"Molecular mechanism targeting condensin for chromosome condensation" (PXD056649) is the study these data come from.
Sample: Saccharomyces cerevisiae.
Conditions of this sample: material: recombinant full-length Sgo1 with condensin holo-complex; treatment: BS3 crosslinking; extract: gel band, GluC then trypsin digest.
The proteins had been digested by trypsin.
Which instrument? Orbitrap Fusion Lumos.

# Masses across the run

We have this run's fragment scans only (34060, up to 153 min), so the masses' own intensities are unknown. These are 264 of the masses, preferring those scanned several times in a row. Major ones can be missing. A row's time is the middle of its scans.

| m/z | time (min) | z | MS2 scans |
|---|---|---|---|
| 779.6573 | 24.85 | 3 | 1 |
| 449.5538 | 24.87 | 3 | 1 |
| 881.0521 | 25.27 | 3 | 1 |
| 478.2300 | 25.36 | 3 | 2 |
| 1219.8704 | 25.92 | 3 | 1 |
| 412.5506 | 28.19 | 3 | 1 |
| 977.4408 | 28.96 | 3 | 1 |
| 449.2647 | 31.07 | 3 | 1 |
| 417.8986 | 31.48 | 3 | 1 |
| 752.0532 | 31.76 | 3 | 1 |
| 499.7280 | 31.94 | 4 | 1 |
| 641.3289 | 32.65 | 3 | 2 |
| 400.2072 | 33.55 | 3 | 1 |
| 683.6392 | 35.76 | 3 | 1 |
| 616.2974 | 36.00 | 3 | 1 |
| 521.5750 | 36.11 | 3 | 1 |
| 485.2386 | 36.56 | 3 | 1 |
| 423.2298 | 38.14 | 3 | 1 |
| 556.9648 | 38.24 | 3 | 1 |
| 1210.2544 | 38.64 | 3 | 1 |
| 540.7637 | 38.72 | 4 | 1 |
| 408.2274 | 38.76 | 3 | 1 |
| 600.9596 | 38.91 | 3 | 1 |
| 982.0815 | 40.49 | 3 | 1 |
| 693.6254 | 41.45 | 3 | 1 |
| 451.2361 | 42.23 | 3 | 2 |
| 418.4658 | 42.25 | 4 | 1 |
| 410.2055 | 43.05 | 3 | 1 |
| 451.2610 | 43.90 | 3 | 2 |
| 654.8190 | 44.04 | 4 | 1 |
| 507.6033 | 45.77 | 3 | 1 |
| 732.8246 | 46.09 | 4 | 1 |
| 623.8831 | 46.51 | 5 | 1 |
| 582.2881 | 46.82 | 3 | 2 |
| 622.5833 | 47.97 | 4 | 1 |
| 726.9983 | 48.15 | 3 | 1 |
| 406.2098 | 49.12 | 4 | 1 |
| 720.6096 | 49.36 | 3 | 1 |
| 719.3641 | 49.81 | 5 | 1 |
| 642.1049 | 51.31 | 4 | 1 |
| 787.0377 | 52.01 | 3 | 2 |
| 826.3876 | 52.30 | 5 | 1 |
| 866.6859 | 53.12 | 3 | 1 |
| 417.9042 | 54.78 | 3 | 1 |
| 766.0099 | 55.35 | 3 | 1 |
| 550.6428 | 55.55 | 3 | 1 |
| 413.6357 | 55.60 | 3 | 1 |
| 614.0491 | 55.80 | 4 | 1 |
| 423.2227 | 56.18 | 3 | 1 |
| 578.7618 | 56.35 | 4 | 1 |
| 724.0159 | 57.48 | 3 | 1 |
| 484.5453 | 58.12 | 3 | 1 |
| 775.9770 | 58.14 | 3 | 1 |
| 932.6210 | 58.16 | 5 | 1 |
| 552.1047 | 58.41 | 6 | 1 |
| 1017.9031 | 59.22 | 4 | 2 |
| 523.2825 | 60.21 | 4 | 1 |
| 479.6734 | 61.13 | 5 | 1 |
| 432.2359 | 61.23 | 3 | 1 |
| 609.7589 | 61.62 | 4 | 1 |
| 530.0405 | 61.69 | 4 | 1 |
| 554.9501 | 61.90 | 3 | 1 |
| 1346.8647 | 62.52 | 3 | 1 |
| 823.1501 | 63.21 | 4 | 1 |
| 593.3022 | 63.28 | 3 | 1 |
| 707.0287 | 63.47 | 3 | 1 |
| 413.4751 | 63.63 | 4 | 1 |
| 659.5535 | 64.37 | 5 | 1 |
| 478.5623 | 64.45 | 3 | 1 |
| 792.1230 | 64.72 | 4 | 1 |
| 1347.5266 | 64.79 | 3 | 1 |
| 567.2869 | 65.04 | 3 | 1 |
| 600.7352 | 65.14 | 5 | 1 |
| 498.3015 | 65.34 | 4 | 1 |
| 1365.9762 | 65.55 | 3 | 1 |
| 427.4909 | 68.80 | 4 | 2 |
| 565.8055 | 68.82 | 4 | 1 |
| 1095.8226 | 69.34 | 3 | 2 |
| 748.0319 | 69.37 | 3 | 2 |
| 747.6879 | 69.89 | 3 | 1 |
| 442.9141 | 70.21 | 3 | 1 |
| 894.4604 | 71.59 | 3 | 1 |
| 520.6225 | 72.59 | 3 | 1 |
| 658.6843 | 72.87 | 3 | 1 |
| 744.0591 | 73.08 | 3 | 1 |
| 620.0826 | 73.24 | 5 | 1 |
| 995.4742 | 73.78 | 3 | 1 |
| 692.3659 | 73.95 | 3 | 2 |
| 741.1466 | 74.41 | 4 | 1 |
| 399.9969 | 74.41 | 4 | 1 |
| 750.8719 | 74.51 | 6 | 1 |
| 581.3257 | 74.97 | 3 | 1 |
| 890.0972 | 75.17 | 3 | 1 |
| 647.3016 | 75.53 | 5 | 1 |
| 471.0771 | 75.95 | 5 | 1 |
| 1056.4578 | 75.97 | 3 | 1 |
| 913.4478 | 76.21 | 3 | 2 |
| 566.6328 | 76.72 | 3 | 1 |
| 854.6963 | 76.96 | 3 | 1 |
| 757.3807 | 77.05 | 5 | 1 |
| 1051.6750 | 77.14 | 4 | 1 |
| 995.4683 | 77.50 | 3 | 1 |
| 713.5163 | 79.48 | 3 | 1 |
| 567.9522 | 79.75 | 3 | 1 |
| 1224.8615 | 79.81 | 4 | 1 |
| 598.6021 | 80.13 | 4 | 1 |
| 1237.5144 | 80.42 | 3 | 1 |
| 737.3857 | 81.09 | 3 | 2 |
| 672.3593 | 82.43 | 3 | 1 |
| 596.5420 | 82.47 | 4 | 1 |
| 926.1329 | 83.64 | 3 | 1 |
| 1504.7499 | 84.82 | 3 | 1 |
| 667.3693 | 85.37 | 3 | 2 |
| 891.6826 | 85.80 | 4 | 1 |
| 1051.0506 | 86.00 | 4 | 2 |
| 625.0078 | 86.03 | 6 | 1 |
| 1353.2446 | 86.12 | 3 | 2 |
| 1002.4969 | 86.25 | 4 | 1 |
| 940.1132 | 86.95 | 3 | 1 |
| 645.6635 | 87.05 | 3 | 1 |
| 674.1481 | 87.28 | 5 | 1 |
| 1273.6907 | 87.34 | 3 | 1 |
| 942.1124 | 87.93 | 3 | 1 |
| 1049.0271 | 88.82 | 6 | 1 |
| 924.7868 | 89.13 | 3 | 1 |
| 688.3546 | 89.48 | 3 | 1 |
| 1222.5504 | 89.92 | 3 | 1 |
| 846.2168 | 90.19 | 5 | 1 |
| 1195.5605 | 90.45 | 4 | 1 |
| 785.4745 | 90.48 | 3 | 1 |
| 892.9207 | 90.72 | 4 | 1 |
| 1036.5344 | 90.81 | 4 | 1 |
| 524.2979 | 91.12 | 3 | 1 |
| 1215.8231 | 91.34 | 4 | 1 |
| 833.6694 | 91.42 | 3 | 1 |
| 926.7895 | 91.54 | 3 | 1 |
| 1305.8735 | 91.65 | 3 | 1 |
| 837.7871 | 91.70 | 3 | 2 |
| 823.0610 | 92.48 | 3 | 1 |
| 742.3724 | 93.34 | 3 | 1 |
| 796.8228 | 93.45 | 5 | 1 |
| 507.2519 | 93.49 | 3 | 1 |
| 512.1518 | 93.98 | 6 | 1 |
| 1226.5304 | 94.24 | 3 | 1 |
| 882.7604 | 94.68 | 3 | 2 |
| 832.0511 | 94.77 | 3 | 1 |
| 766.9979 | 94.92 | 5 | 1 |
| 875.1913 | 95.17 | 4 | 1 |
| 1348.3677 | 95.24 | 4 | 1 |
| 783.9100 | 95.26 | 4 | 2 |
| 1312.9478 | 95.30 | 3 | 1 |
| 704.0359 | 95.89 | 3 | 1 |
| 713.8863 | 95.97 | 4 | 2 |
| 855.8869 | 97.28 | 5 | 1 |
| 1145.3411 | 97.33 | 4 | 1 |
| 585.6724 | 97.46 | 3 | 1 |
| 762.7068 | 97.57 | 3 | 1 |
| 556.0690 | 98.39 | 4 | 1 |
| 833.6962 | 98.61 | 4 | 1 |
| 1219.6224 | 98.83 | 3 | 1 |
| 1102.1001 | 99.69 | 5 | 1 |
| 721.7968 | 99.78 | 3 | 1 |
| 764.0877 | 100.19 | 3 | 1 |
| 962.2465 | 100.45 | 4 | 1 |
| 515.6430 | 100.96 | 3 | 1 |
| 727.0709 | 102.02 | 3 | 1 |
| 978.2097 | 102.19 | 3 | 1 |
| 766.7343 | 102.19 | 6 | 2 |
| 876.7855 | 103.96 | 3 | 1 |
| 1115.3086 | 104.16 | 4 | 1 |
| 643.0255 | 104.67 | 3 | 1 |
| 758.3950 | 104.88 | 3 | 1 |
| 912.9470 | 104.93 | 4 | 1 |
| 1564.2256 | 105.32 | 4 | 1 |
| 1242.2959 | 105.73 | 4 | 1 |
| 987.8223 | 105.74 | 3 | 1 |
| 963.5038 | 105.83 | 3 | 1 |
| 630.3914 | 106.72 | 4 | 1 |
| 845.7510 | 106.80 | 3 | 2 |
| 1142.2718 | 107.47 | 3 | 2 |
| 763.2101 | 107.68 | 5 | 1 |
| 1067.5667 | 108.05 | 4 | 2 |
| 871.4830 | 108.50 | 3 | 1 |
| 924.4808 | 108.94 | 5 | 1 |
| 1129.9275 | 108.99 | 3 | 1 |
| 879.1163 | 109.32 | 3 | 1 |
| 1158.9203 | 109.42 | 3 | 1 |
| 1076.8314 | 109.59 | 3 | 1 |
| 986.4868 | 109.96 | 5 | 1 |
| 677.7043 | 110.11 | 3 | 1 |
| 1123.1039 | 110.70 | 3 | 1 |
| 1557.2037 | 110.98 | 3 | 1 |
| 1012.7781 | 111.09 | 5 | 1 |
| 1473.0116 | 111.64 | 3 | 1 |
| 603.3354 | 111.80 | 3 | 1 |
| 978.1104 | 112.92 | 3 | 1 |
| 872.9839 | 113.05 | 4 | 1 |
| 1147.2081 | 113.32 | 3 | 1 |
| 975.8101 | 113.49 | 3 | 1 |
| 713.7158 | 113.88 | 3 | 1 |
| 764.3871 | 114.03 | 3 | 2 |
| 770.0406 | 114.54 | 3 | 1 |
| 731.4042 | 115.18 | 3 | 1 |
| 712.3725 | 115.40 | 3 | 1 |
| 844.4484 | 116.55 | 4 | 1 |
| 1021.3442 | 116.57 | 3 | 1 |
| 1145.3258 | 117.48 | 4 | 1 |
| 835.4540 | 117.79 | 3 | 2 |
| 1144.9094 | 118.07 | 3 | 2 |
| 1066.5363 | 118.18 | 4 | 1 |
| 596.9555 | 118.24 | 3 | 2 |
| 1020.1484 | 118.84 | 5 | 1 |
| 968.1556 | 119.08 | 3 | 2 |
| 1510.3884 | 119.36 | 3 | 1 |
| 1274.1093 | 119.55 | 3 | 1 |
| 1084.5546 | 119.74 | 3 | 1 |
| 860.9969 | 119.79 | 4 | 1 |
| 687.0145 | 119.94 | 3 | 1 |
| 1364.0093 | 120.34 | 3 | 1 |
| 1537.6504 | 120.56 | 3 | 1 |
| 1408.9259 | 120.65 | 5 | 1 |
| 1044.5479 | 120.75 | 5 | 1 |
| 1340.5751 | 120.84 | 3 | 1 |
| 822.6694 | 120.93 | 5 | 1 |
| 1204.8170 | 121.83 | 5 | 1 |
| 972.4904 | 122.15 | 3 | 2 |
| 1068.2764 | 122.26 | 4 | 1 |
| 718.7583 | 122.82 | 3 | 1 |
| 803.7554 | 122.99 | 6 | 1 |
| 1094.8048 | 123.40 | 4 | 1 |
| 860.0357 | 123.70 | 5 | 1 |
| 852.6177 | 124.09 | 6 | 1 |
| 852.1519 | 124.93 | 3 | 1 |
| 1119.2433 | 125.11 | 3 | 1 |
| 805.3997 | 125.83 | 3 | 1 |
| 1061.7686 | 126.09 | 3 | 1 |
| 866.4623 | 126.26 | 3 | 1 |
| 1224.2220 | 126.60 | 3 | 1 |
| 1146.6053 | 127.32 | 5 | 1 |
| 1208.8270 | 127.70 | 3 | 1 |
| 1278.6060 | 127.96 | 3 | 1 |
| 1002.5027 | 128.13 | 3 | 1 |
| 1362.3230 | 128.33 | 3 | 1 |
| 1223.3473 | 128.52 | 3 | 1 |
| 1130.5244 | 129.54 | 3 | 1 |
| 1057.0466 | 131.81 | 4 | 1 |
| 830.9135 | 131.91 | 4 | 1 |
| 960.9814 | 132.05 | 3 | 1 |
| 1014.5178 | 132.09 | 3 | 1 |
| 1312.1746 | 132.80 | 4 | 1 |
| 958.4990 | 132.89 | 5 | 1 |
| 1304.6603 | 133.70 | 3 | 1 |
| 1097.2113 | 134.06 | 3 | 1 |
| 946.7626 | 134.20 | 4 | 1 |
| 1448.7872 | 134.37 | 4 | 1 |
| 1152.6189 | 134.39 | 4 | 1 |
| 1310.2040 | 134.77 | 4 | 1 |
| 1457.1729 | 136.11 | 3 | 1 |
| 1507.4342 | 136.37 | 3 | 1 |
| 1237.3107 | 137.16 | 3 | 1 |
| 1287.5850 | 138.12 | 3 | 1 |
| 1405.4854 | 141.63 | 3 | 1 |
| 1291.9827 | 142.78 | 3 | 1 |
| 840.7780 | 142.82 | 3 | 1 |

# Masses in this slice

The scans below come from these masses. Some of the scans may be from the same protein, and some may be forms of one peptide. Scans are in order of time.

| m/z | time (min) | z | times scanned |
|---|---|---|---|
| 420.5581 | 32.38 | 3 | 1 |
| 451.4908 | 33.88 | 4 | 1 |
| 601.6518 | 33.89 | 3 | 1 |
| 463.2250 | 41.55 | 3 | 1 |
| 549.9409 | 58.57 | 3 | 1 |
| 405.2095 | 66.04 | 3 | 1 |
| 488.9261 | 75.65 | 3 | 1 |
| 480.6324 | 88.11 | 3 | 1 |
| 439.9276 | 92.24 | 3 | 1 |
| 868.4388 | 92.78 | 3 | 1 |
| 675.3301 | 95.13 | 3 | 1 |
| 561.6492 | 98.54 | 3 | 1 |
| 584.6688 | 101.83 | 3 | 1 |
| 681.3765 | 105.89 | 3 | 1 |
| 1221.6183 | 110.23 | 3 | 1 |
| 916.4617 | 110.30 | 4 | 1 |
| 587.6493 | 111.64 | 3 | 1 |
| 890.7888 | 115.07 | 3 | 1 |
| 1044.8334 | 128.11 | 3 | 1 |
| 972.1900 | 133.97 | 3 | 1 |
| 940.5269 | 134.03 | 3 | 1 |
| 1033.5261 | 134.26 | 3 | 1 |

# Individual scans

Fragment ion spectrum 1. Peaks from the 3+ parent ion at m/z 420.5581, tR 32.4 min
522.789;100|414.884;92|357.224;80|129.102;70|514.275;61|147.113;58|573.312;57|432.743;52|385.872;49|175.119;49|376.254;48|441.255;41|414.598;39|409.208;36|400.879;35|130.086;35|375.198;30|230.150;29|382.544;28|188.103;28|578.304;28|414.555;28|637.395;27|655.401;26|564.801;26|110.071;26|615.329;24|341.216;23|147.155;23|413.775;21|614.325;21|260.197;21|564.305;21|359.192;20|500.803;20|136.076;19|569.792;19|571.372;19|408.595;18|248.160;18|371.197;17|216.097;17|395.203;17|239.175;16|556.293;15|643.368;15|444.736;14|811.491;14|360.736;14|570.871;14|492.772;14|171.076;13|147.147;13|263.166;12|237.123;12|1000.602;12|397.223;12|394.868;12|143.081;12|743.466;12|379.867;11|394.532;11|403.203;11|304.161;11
Top hit: NTYAERPRPR (confidence 99%)
Source protein: E3 ubiquitin-protein ligase TOM1 (TOM1, Q03280)
Peaks accounted for: y1 (175.119), y4^2 (263.166), y5^2 (341.216), y7^2 (441.255), y8^2 (522.789), y9^2 (573.312), y9^3 (382.544), b2 (216.097), y6-17^2 (397.223), y7-17^2 (432.743), y8-17^2 (514.275), y9-18^2 (564.305), y9-17^2 (564.801), a2 (188.103), precursor-18^3 (414.555), precursor-17^3 (414.884), immonium Y (136.076)

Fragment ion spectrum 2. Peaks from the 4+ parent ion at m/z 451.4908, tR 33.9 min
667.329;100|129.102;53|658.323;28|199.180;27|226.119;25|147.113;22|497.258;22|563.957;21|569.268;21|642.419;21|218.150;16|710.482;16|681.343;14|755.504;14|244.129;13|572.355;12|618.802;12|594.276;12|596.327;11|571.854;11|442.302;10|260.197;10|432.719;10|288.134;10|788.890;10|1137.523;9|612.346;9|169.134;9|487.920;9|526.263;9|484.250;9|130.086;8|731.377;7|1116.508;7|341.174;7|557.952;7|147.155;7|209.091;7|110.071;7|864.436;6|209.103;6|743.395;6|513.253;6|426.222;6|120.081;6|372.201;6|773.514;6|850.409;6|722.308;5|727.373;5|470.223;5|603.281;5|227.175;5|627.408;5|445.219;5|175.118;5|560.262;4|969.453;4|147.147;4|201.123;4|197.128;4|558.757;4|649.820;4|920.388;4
Top hit: LLDKPVGTDHDKHEAK (confidence 99%)
Source protein: E3 ubiquitin-protein ligase TOM1 (TOM1, Q03280)
Peaks accounted for: y1 (147.113), y2 (218.150), y4 (484.250), y5 (612.346), y6 (727.373), y7 (864.436), y7^2 (432.719), y10 (1137.523), y10^2 (569.268), y11^2 (618.802), y12^2 (667.329), y12^3 (445.219), y13^2 (731.377), y13^3 (487.920), y14^2 (788.890), y14^3 (526.263), y15^3 (563.957), b2 (227.175), y1-18 (129.102), y1-17 (130.086), y2-17 (201.123), y10-18^2 (560.262), y12-18^2 (658.323), a2 (199.180), int PV-28 (169.134), int PV (197.128), int DK (244.129), int PVGTD (470.223), immonium H (110.071)

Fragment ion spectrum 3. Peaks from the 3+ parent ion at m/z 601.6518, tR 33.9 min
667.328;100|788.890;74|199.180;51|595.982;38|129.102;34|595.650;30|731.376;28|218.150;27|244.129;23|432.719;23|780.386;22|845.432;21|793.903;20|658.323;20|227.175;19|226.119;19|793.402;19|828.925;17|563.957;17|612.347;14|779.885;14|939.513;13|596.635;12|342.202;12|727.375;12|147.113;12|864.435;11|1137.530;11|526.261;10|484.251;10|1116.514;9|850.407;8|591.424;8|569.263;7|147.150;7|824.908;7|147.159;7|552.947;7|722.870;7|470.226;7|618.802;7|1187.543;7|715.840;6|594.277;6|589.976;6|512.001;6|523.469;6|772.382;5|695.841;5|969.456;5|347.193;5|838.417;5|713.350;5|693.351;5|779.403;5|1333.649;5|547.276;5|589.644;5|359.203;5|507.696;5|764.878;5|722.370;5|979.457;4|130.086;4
Same neutral mass as scan 2, at another charge and at about the same time. The peaks in common include scan 2's y10, y10^2, y11^2, y12^2, y13^2, y14^2, y14^3 and y15^3.
Top hit: LLDKPVGTDHDKHEAK (confidence 99%)
Source protein: E3 ubiquitin-protein ligase TOM1 (TOM1, Q03280)
Peaks accounted for: y1 (147.113), y2 (218.150), y3 (347.193), y4 (484.251), y5 (612.347), y6 (727.375), y7 (864.435), y7^2 (432.719), y8 (979.457), y10 (1137.530), y10^2 (569.263), y11^2 (618.802), y12 (1333.649), y12^2 (667.328), y13^2 (731.376), y14^2 (788.890), y14^3 (526.261), y15^2 (845.432), y15^3 (563.957), b2 (227.175), b3 (342.202), b9 (939.513), b14^2 (793.402), b15^2 (828.925), y1-18 (129.102), y1-17 (130.086), y12-18^2 (658.323), y13-18^2 (722.370), y14-18^2 (779.885), a2 (199.180), precursor-18^3 (595.650), precursor-17^3 (595.982), int DK (244.129), int PVGTD (470.226), y13-18^2 isotope (722.870), y14-18^2 isotope (780.386), b14^2 isotope (793.903)

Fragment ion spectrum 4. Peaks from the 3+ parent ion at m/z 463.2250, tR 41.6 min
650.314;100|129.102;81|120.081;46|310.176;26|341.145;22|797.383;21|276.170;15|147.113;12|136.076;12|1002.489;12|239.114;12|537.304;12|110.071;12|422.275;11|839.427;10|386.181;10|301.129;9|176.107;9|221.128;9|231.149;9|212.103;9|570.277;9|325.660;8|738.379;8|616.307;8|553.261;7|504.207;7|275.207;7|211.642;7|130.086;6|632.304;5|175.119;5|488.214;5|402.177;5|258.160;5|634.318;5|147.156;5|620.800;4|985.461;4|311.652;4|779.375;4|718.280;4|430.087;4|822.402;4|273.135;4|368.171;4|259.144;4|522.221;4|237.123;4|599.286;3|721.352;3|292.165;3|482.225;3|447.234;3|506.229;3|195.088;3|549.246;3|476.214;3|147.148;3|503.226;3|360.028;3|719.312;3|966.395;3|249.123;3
Top hit: FTHYTSNDFKK (confidence 99%)
Source protein: E3 ubiquitin-protein ligase TOM1 (TOM1, Q03280)
Peaks accounted for: y1 (147.113), y2 (275.207), y3 (422.275), y3^2 (211.642), y4 (537.304), y6 (738.379), y7 (839.427), y8 (1002.489), y9^2 (570.277), y10^2 (620.800), b2 (249.123), b3 (386.181), b4 (549.246), b8 (966.395), y1-18 (129.102), y1-17 (130.086), y5-17 (634.318), y6-17 (721.352), y7-17 (822.402), y8-17 (985.461), b3-18 (368.171), b6-18 (719.312), a2 (221.128), int THY (402.177), int THYT (503.226), immonium H (110.071), immonium F (120.081), immonium Y (136.076)

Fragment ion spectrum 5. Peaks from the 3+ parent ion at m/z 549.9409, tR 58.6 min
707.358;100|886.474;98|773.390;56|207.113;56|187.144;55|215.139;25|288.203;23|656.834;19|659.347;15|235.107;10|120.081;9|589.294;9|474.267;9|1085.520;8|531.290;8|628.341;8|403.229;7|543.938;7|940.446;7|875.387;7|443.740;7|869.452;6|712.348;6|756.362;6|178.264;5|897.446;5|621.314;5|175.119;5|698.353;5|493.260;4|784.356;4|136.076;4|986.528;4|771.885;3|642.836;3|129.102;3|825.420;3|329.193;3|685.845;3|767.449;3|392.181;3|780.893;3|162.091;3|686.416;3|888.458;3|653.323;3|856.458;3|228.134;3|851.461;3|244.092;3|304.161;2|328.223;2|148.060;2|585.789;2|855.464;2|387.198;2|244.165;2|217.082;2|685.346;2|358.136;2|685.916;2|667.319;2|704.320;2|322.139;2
Top hit: SFTARPLGGGDDAVRE (confidence 99%)
Source protein: E3 ubiquitin-protein ligase TOM1 (TOM1, Q03280)
Peaks accounted for: y1 (148.060), y2 (304.161), y3 (403.229), y4 (474.267), y5 (589.294), y6 (704.320), y9 (875.387), y11 (1085.520), y12^2 (621.314), y13^2 (656.834), y14^2 (707.358), y15^2 (780.893), b2 (235.107), y14-18^2 (698.353), y15-18^2 (771.885), a2 (207.113), precursor-18^3 (543.938), int LGG (228.134), int TAR (329.193), immonium F (120.081)

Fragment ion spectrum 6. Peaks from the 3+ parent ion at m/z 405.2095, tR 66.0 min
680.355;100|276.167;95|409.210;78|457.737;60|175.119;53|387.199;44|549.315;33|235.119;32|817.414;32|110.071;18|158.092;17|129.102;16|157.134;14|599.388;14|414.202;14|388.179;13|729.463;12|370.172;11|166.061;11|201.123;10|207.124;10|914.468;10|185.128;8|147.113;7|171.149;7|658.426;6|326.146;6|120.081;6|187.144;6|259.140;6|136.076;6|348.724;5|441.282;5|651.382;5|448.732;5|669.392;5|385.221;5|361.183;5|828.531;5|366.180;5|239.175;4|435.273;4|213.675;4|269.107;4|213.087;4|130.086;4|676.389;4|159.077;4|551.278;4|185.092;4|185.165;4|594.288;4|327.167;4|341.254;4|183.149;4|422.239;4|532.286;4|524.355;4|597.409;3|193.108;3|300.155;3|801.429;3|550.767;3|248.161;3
Top hit: LADPHMNFIR (confidence 99%)
Source protein: E3 ubiquitin-protein ligase TOM1 (TOM1, Q03280)
Peaks accounted for: y1 (175.119), y3 (435.273), y4 (549.315), y5 (680.355), y6 (817.414), y6^2 (409.210), y7 (914.468), y7^2 (457.737), y9^2 (550.767), b2 (185.128), b3 (300.155), y1-17 (158.092), y4-17 (532.286), a2 (157.134), int DP-28 (185.092), int PH-28 (207.124), int DP (213.087), int PH (235.119), int HM (269.107), immonium H (110.071), immonium F (120.081)

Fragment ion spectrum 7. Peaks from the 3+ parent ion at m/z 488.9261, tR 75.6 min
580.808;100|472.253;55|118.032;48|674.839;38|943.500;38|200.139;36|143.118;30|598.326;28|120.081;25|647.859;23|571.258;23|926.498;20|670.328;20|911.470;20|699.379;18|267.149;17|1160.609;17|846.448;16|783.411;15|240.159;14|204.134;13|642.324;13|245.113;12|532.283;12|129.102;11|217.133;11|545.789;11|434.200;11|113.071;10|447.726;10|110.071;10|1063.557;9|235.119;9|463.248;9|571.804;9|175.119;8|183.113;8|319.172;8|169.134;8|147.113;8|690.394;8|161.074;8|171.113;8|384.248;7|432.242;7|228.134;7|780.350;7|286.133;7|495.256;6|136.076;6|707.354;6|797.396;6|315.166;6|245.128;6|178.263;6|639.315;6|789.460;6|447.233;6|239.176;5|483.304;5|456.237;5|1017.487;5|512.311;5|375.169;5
Top hit: NLFFPFTDAHKK (confidence 99%)
Source protein: E3 ubiquitin-protein ligase TOM1 (TOM1, Q03280)
Peaks accounted for: y1 (147.113), y4 (483.304), y5 (598.326), y6 (699.379), y7 (846.448), y8 (943.500), y8^2 (472.253), y9^2 (545.789), b2 (228.134), y1-18 (129.102), y8-18^2 (463.248), a2 (200.139), immonium H (110.071), immonium F (120.081)

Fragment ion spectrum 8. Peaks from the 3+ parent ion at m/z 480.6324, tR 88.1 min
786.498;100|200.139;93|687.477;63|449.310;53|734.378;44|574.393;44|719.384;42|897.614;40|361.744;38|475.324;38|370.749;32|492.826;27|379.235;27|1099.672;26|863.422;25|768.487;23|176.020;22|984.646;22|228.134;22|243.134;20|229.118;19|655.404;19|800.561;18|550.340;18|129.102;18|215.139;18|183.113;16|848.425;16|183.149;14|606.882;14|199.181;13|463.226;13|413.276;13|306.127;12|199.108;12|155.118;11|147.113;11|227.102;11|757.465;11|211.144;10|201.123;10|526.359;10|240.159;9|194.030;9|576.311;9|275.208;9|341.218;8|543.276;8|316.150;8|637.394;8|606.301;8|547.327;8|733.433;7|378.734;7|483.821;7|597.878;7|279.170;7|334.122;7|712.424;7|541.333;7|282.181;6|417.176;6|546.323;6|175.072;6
Top hit: NLIDSPILVSLKK (confidence 99%)
Source protein: E3 ubiquitin-protein ligase TOM1 (TOM1, Q03280)
Peaks accounted for: y1 (147.113), y2 (275.208), y4 (475.324), y5 (574.393), y6 (687.477), y7 (800.561), y8 (897.614), y8^2 (449.310), y9 (984.646), y9^2 (492.826), y10 (1099.672), y10^2 (550.340), y11^2 (606.882), b2 (228.134), b3 (341.218), b5 (543.276), y1-18 (129.102), y9-18^2 (483.821), y10-18^2 (541.333), y11-18^2 (597.878), a2 (200.139), int SL-18 (183.113), int PI-28 (183.149), int SL (201.123), int PI (211.144), int ID (229.118), int IDS (316.150), int ILVS (413.276)

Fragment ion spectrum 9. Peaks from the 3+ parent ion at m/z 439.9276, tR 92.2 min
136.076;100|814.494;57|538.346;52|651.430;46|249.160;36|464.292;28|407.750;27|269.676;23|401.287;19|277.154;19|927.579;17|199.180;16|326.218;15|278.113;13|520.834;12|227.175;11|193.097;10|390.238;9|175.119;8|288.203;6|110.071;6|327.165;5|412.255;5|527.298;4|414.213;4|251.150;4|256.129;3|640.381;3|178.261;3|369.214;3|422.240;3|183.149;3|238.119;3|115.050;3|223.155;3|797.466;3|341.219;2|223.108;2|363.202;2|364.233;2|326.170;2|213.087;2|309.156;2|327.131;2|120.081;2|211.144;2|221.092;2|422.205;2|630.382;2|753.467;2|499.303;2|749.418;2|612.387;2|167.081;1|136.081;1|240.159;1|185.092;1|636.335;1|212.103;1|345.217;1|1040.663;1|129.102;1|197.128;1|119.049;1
Top hit: GGYLLYLHIIR (confidence 99%)
Source protein: E3 ubiquitin-protein ligase TOM1 (TOM1, Q03280)
Peaks accounted for: y1 (175.119), y2 (288.203), y3 (401.287), y4 (538.346), y4^2 (269.676), y5 (651.430), y5^2 (326.218), y6 (814.494), y6^2 (407.750), y7 (927.579), y7^2 (464.292), y8 (1040.663), y8^2 (520.834), b2 (115.050), b3 (278.113), y6-17 (797.466), int GY-28 (193.097), int LL-28 (199.180), int GY (221.092), int LH-28 (223.155), int LL (227.175), int YL-28 (249.160), int LH (251.150), int YL (277.154), int LHI (364.233), int YLL (390.238), int YLH (414.213), int LYLH (527.298), immonium H (110.071), immonium Y (136.076)

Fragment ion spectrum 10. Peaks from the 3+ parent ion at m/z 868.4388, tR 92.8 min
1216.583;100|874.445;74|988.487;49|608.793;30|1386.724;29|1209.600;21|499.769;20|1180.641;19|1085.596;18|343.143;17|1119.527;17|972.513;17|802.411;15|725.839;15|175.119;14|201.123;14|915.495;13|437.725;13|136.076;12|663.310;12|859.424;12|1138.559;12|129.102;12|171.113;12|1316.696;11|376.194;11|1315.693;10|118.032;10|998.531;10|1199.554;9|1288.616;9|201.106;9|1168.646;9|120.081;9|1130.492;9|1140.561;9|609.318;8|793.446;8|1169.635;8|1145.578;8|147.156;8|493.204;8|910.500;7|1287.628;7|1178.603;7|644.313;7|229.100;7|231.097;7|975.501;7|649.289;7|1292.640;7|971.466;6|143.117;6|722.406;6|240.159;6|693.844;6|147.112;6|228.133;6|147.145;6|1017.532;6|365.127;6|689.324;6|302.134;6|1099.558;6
Top hit: VAPEEHPVLLTEAPM[Oxidation]NPKSN[Deamidated]REK (confidence 40%); else VAPEEHPVLLTEAPM[Oxidation]N[Deamidated]PKSNREK (confidence 25%)
Source protein: Actin (ACT1, P60010), if the peptide is right
Peaks accounted for, assuming the first: y1 (147.112), b2 (171.113), b6 (663.310), b8 (859.424), b9 (972.513), b10 (1085.596), b12 (1315.693), b13 (1386.724), y1-18 (129.102), a2 (143.117), b12 isotope (1316.696)

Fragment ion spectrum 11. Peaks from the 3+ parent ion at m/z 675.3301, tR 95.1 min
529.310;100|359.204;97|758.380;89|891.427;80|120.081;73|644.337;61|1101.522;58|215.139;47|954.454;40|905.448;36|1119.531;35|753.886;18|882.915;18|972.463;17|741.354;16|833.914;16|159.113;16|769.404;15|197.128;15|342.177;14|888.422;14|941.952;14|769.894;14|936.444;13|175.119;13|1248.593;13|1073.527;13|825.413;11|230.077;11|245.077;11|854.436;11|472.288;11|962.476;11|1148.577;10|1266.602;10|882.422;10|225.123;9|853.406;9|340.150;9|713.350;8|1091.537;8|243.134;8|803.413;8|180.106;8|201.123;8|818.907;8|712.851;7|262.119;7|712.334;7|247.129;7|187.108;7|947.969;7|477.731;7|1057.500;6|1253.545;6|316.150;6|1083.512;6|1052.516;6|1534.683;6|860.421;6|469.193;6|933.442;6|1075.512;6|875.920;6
Top hit: ELDELRDTFFNDGLPSR (confidence 99%)
Source protein: E3 ubiquitin-protein ligase TOM1 (TOM1, Q03280)
Peaks accounted for: y1 (175.119), y3 (359.204), y3^2 (180.106), y4 (472.288), y5 (529.310), y6 (644.337), y7 (758.380), y8 (905.448), y9 (1052.516), y12^2 (712.851), y14^2 (833.914), y15^2 (891.427), y16^2 (947.969), b2 (243.134), b8 (972.463), b9 (1119.531), b10 (1266.602), y3-17 (342.177), y7-17 (741.354), y8-17 (888.422), y15-18^2 (882.422), y15-17^2 (882.915), b2-18 (225.123), b3-18 (340.150), b4-18 (469.193), b7-18 (853.406), b8-18 (954.454), b8-18^2 (477.731), b9-18 (1101.522), b10-18 (1248.593), b13-18 (1534.683), a2 (215.139), a9 (1091.537), int ND (230.077), int DE (245.077), int FN (262.119), immonium F (120.081), y12^2 isotope (713.350)

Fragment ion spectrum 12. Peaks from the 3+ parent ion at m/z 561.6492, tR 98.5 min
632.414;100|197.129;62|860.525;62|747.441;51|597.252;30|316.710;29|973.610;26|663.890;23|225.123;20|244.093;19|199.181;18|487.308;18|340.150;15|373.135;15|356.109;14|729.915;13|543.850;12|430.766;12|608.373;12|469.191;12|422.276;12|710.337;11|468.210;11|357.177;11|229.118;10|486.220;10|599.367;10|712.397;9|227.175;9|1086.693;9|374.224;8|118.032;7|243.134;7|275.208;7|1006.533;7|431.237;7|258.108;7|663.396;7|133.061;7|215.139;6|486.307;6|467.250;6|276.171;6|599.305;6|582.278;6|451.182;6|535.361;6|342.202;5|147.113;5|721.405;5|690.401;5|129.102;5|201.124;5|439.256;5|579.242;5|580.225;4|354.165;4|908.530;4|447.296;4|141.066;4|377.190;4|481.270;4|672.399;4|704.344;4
Top hit: HTTLELQNNPIKFK (confidence 65%)
Source protein: Phosphatidylinositol N-acetylglucosaminyltransferase subunit GPI1 (GPI1, P53306), if the peptide is right
Peaks accounted for: y1 (147.113), y3 (422.276), y4 (535.361), y5 (632.414), y5^2 (316.710), y1-18 (129.102), y2-18 (276.171)

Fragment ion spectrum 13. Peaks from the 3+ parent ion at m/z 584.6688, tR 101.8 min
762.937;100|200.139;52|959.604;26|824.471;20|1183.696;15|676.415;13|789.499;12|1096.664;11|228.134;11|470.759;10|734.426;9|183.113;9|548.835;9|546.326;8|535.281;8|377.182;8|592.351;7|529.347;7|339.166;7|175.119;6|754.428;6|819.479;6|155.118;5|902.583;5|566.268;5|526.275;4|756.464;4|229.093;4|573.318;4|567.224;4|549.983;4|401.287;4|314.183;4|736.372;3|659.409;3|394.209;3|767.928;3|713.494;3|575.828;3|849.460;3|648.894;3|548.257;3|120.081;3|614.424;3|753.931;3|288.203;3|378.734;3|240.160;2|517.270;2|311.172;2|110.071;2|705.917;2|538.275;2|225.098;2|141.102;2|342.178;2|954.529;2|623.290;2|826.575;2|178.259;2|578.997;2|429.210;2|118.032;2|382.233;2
Top hit: NLGGNISHGLLFQILR (confidence 99%)
Source protein: E3 ubiquitin-protein ligase TOM1 (TOM1, Q03280)
Peaks accounted for: y1 (175.119), y2 (288.203), y3 (401.287), y4 (529.347), y5 (676.415), y6 (789.499), y7 (902.583), y8 (959.604), y9 (1096.664), y9^2 (548.835), y10 (1183.696), y10^2 (592.351), y11^2 (648.894), y12^2 (705.917), y13^2 (734.426), y14^2 (762.937), y15^2 (819.479), b2 (228.134), b4 (342.178), y14-18^2 (753.931), y14-17^2 (754.428), a2 (200.139), a4 (314.183), precursor-17^3 (578.997), int SH (225.098), int GGN (229.093), immonium H (110.071), immonium F (120.081)

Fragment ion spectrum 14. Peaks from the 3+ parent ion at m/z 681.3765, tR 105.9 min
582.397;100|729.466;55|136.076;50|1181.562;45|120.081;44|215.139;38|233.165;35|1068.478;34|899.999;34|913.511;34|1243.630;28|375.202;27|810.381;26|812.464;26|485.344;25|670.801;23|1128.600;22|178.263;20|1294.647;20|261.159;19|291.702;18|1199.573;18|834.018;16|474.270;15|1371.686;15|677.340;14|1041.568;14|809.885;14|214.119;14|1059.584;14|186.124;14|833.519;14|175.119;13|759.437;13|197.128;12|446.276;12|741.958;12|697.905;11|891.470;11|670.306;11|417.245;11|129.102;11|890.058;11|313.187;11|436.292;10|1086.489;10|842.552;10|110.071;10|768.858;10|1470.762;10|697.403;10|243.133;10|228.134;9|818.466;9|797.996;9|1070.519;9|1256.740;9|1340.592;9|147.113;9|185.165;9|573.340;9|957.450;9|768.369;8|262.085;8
Top hit: ELYELHWDLIFPPIKK isolated at M+1 (confidence 99%)
Source protein: E3 ubiquitin-protein ligase TOM1 (TOM1, Q03280)
Peaks accounted for: y1 (147.113), y4 (485.344), y5 (582.397), y5^2 (291.702), y6 (729.466), y7 (842.552), y10 (1256.740), y11^2 (697.403), y13^2 (818.466), y14^2 (899.999), b2 (243.133), b8 (1086.489), b9 (1199.573), y1-18 (129.102), b8-18 (1068.478), b9-18 (1181.562), b10-18 (1294.647), a2 (215.139), int IF-28 (233.165), int IF (261.159), int PPIK (436.292), immonium H (110.071), immonium F (120.081), immonium Y (136.076), y11^2 isotope (697.905)

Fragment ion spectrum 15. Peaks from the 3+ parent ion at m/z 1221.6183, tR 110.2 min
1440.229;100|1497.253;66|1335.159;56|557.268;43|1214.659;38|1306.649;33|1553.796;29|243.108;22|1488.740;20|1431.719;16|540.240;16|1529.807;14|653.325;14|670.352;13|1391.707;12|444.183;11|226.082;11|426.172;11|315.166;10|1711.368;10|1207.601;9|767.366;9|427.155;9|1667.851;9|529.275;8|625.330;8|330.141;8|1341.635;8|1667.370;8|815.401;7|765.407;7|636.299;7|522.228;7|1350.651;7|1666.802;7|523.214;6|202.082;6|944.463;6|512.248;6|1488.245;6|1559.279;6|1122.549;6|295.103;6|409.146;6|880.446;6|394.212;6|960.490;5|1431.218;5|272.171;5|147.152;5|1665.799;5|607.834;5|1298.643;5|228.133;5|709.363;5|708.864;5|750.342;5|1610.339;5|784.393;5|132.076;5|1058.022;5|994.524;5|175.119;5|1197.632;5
Top hit: NQSNLINPLGPTGLEQVENDISDQVTVAGSGSRPR (confidence 99%)
Source protein: E3 ubiquitin-protein ligase TOM1 (TOM1, Q03280)
Peaks accounted for: y1 (175.119), y2 (272.171), y8^2 (394.212), y12 (1214.659), y12^2 (607.834), y14^2 (708.864), y15 (1529.807), y15^2 (765.407), y18^2 (944.463), y20^2 (1058.022), y21^2 (1122.549), y23^2 (1207.601), y26^2 (1335.159), y27^2 (1391.707), y28^2 (1440.229), y29^2 (1497.253), y30^2 (1553.796), y31^2 (1610.339), y32^2 (1667.370), b2 (243.108), b3 (330.141), b4 (444.183), b5 (557.268), b6 (670.352), b7 (784.393), b9 (994.524), y12-17 (1197.632), y28-18^2 (1431.218), y28-17^2 (1431.719), y29-18^2 (1488.245), y29-17^2 (1488.740), b2-17 (226.082), b4-18 (426.172), b4-17 (427.155), b5-17 (540.240), b6-17 (653.325), b7-17 (767.366), a5 (529.275), int SN (202.082), int NL (228.133), int SNL (315.166), y14^2 isotope (709.363)

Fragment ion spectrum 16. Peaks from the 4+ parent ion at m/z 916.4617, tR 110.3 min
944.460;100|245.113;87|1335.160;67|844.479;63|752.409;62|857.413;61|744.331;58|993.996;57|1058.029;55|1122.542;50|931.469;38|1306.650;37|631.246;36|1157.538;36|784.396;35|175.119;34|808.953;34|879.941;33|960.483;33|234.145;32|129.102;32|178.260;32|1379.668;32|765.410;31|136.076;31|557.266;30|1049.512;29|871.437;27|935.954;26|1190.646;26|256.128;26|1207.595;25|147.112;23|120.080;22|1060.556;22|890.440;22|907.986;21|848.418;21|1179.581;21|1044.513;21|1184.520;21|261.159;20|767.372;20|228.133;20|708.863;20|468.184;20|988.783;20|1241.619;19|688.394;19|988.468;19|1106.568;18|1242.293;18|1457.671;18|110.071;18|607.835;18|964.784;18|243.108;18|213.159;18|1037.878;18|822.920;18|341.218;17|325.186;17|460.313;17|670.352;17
Same neutral mass as scan 15, in a different charge state and at about the same time. Shared peaks include that scan's y12^2, y14^2, y15^2, y18^2, y20^2, y21^2, y23^2 and y26^2.
Top hit: NQSNLINPLGPTGLEQVENDISDQVTVAGSGSRPR (confidence 99%)
Source protein: E3 ubiquitin-protein ligase TOM1 (TOM1, Q03280)
Peaks accounted for: y1 (175.119), y12^2 (607.835), y14^2 (708.863), y15^2 (765.410), y16^2 (822.920), y17^2 (879.941), y18^2 (944.460), y19^2 (993.996), y20^2 (1058.029), y21^2 (1122.542), y23^2 (1207.595), y25^3 (871.437), y26^2 (1335.160), y26^3 (890.440), y28^3 (960.483), b2 (243.108), b5 (557.266), b6 (670.352), b7 (784.396), y18-17^2 (935.954), y20-17^2 (1049.512), b7-17 (767.372), int NL (228.133), int GPT (256.128), int INP (325.186), int NLI (341.218)

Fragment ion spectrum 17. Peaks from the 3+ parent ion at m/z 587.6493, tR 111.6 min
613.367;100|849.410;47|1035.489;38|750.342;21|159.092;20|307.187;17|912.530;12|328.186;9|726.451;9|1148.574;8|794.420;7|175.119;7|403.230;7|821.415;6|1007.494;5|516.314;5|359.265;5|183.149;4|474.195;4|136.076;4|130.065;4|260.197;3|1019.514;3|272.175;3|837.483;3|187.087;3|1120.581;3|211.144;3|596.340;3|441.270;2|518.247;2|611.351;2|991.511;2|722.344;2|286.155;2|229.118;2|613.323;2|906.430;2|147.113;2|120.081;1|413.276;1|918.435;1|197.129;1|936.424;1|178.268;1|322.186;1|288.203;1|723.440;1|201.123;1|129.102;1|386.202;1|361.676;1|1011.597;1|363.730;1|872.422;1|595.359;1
Top hit: SRDDLYVWIPILDR (confidence 99%)
Source protein: E3 ubiquitin-protein ligase TOM1 (TOM1, Q03280)
Peaks accounted for: y1 (175.119), y3 (403.230), y4 (516.314), y5 (613.367), y5^2 (307.187), y6 (726.451), y6^2 (363.730), y7 (912.530), y8 (1011.597), b4 (474.195), b6 (750.342), b7 (849.410), b8 (1035.489), b8^2 (518.247), b9 (1148.574), y3-17 (386.202), y5-18 (595.359), y5-17 (596.340), a6 (722.344), a7 (821.415), a8 (1007.494), a9 (1120.581), int IP-28 (183.149), int DL-28 (201.123), int IP (211.144), int DL (229.118), int VW (286.155), immonium Y (136.076), immonium W (159.092)

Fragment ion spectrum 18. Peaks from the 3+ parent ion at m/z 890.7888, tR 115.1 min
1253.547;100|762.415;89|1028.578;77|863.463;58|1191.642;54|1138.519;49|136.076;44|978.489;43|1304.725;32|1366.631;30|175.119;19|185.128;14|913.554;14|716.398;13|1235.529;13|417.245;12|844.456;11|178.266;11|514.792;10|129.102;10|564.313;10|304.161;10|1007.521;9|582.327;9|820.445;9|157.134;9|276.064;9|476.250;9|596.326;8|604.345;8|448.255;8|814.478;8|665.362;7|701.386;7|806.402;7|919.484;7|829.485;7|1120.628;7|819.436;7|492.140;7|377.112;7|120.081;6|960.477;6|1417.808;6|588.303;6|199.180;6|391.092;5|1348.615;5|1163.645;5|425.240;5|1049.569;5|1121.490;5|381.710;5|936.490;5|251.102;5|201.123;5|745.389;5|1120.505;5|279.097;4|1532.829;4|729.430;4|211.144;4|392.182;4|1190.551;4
Top hit: LAAGYKPLVDYLIDC[Carbamidomethyl]DTPTFLER (confidence 99%)
Source protein: E3 ubiquitin-protein ligase TOM1 (TOM1, Q03280)
Peaks accounted for: y1 (175.119), y2 (304.161), y3 (417.245), y4 (564.313), y5 (665.362), y6 (762.415), y6^2 (381.710), y7 (863.463), y8 (978.489), y9 (1138.519), y10 (1253.547), y11 (1366.631), b2 (185.128), b5 (476.250), b6 (604.345), b8 (814.478), b9 (913.554), b10 (1028.578), b10^2 (514.792), b11 (1191.642), b11^2 (596.326), b12 (1304.725), b13 (1417.808), b14 (1532.829), y6-17 (745.389), y8-18 (960.477), y9-18 (1120.505), y9-17 (1121.490), y10-18 (1235.529), y11-18 (1348.615), a2 (157.134), a5 (448.255), a11 (1163.645), int PL (211.144), int DY-28 (251.102), int DC[Carbamidomethyl] (276.064), int DY (279.097), int C[Carbamidomethyl]DT (377.112), int DC[Carbamidomethyl]D (391.092), int DYL (392.182), int PLVD (425.240), int DC[Carbamidomethyl]DT (492.140), int PLVDY (588.303), int PLVDYL (701.386), immonium F (120.081), immonium Y (136.076)

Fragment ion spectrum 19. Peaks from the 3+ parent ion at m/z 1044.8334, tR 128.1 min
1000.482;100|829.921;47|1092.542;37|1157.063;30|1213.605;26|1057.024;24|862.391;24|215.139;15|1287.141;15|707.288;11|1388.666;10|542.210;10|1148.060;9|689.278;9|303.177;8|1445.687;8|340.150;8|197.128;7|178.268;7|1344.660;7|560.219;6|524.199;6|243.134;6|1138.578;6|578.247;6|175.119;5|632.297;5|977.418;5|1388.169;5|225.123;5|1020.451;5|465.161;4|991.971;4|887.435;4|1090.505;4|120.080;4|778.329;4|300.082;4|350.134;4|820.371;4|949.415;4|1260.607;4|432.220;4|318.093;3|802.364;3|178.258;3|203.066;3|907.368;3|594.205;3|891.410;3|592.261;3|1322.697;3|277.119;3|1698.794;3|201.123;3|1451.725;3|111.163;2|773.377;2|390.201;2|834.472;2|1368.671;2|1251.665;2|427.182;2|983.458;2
Top hit: EIDSDFLEAIPEDIREGILDTEAEEQR (confidence 99%)
Source protein: E3 ubiquitin-protein ligase TOM1 (TOM1, Q03280)
Peaks accounted for: y1 (175.119), y2 (303.177), y3 (432.220), y5 (632.297), y7 (862.391), y8 (977.418), y9 (1090.505), y11 (1260.607), y13^2 (773.377), y14^2 (829.921), y15^2 (887.435), y17^2 (1000.482), y18^2 (1057.024), y19^2 (1092.542), y20^2 (1157.063), y21^2 (1213.605), y22^2 (1287.141), y23^2 (1344.660), y24^2 (1388.169), y25^2 (1445.687), b2 (243.134), b5 (560.219), b6 (707.288), b7 (820.371), b8 (949.415), b9 (1020.451), y17-17^2 (991.971), y20-18^2 (1148.060), b2-18 (225.123), b3-18 (340.150), b4-18 (427.182), b5-18 (542.210), b6-18 (689.278), b7-18 (802.364), a2 (215.139), int DS (203.066), int DSD-18 (300.082), int DSD (318.093), int SDF (350.134), int FLE (390.201), int DSDF (465.161), immonium F (120.080), y24^2 isotope (1388.666)

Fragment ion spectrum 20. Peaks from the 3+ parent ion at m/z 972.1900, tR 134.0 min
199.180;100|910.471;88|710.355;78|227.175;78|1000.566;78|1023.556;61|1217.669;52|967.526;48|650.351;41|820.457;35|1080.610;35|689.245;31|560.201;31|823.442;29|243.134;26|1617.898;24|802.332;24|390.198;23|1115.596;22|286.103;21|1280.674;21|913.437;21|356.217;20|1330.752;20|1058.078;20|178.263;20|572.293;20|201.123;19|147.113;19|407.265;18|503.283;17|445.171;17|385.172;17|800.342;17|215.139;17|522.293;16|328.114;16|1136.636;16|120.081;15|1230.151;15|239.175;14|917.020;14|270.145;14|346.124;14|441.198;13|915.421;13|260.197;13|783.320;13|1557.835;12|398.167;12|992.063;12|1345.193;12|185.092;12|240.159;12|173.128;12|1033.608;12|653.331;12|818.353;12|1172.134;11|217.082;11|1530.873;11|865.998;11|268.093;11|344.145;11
Top hit: ILETDLDDPATLSSLIHLFGIFLNEK (confidence 99%)
Source protein: E3 ubiquitin-protein ligase TOM1 (TOM1, Q03280)
Peaks accounted for: y1 (147.113), y3 (390.198), y4 (503.283), y5 (650.351), y7 (820.457), y8 (967.526), y9 (1080.610), y10 (1217.669), y11 (1330.752), y13 (1530.873), y14 (1617.898), y15^2 (865.998), y18^2 (1000.566), y19^2 (1058.078), y20^2 (1115.596), y21^2 (1172.134), b2 (227.175), b3 (356.217), b5 (572.293), a2 (199.180), int LS-28 (173.128), int LS (201.123), int TL (215.139), int TD (217.082), int LE (243.134), int PAT (270.145), int DDP (328.114), int DLD (344.145), int ETD (346.124), int DPAT (385.172), int LDDP (441.198), immonium F (120.081)

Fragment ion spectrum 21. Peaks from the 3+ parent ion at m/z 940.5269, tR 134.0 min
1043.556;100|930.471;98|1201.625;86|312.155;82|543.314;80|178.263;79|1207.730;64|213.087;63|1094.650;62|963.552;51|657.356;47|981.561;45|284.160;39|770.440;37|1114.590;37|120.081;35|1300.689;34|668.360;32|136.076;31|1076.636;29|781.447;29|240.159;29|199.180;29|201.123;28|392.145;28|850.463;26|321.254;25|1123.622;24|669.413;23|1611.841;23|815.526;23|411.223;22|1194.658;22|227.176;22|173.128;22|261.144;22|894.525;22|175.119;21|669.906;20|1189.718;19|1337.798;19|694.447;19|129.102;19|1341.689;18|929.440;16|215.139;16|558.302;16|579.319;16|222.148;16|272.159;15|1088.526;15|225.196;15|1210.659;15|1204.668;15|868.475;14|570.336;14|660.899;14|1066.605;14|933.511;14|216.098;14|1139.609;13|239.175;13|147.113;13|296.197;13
Top hit: LIGPSAELLSLLPDVVSAIC[Carbamidomethyl]LNPEGLK isolated at M+1 (confidence 99%)
Source protein: E3 ubiquitin-protein ligase TOM1 (TOM1, Q03280)
Peaks accounted for: y1 (147.113), y5 (543.314), y5^2 (272.159), y6 (657.356), y7 (770.440), y8 (930.471), y9 (1043.556), y10 (1114.590), y11 (1201.625), y12 (1300.689), y15 (1611.841), b2 (227.176), b7 (668.360), b8 (781.447), b9 (894.525), b10 (981.561), b11 (1094.650), b12 (1207.730), y1-18 (129.102), y23-18^2 (1210.659), b10-18 (963.552), b11-18 (1076.636), b12-18 (1189.718), a2 (199.180), int LS-28 (173.128), int LS (201.123), int PD (213.087), int PDV (312.155), int PDVV (411.223)

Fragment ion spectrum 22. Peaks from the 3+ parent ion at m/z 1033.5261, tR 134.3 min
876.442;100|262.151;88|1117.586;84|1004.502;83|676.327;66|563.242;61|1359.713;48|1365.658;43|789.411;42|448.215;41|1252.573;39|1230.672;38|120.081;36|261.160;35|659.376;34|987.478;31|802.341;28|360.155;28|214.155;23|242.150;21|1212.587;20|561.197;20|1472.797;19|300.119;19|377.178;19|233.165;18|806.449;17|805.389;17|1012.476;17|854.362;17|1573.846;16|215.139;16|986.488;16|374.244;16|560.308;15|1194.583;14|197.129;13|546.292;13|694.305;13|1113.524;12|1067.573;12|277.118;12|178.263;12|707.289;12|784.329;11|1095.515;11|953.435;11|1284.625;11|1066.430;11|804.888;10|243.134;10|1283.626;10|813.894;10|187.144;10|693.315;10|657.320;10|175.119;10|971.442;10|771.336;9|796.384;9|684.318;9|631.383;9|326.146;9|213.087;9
Top hit: QLPSDC[Carbamidomethyl]TPLTVANQTIEILQSLIDADSR (confidence 99%)
Source protein: E3 ubiquitin-protein ligase TOM1 (TOM1, Q03280)
Peaks accounted for: y1 (175.119), y2 (262.151), y3 (377.178), y4 (448.215), y5 (563.242), y6 (676.327), y7 (789.411), y8 (876.442), y9 (1004.502), y10 (1117.586), y11 (1230.672), y12 (1359.713), y13 (1472.797), y14 (1573.846), b2 (242.150), b7 (802.341), b9 (1012.476), b10 (1113.524), b11 (1212.587), b12 (1283.626), y3-17 (360.155), y9-18 (986.488), y9-17 (987.478), b7-18 (784.329), b10-18 (1095.515), b11-18 (1194.583), a2 (214.155), int LT-28 (187.144), int LT-18 (197.129), int LT (215.139), int IE (243.134), int PSD (300.119), int PSDC[Carbamidomethyl]T (561.197), b12 isotope (1284.625)

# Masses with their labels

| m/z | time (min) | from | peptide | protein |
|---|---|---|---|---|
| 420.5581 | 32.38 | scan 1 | NTYAERPRPR | TOM1 |
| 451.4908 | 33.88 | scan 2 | LLDKPVGTDHDKHEAK | TOM1 |
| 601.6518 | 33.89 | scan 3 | LLDKPVGTDHDKHEAK | TOM1 |
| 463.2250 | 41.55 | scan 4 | FTHYTSNDFKK | TOM1 |
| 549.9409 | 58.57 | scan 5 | SFTARPLGGGDDAVRE | TOM1 |
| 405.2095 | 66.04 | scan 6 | LADPHMNFIR | TOM1 |
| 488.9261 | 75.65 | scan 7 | NLFFPFTDAHKK | TOM1 |
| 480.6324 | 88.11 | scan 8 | NLIDSPILVSLKK | TOM1 |
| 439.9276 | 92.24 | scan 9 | GGYLLYLHIIR | TOM1 |
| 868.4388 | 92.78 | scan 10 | VAPEEHPVLLTEAPM[Oxidation]NPKSN[Deamidated]REK (only a guess) | ACT1, if the peptide is right |
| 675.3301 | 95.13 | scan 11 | ELDELRDTFFNDGLPSR | TOM1 |
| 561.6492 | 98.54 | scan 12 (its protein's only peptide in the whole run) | HTTLELQNNPIKFK (uncertain) | GPI1, if the peptide is right (rests on one peptide) |
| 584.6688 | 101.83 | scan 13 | NLGGNISHGLLFQILR | TOM1 |
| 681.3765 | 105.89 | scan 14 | ELYELHWDLIFPPIKK isolated at M+1 | TOM1 |
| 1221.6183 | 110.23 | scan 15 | NQSNLINPLGPTGLEQVENDISDQVTVAGSGSRPR | TOM1 |
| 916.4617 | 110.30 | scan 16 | NQSNLINPLGPTGLEQVENDISDQVTVAGSGSRPR | TOM1 |
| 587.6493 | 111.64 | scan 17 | SRDDLYVWIPILDR | TOM1 |
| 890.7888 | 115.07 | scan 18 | LAAGYKPLVDYLIDC[Carbamidomethyl]DTPTFLER | TOM1 |
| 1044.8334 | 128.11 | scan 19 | EIDSDFLEAIPEDIREGILDTEAEEQR | TOM1 |
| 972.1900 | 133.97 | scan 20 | ILETDLDDPATLSSLIHLFGIFLNEK | TOM1 |
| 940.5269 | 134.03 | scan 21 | LIGPSAELLSLLPDVVSAIC[Carbamidomethyl]LNPEGLK isolated at M+1 | TOM1 |
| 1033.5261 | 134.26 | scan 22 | QLPSDC[Carbamidomethyl]TPLTVANQTIEILQSLIDADSR | TOM1 |

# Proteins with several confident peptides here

- Scans 1, 2, 3, 4, 5, 6, 7, 8, 9, 11, 13, 14, 15, 16, 17, 18, 19, 20, 21 and 22: 18 peptides of E3 ubiquitin-protein ligase TOM1 (TOM1, Q03280). These scans cover residues 15-37, 47-60, 211-221, 368-383, 533-545, 595-621, 1054-1064, 1190-1205, 1275-1291, 1332-1357, 1527-1542, 1685-1694, 1705-1720, 1752-1761, 2164-2198, 2373-2399, 2536-2563 and 2850-2861 of its 3268 residues.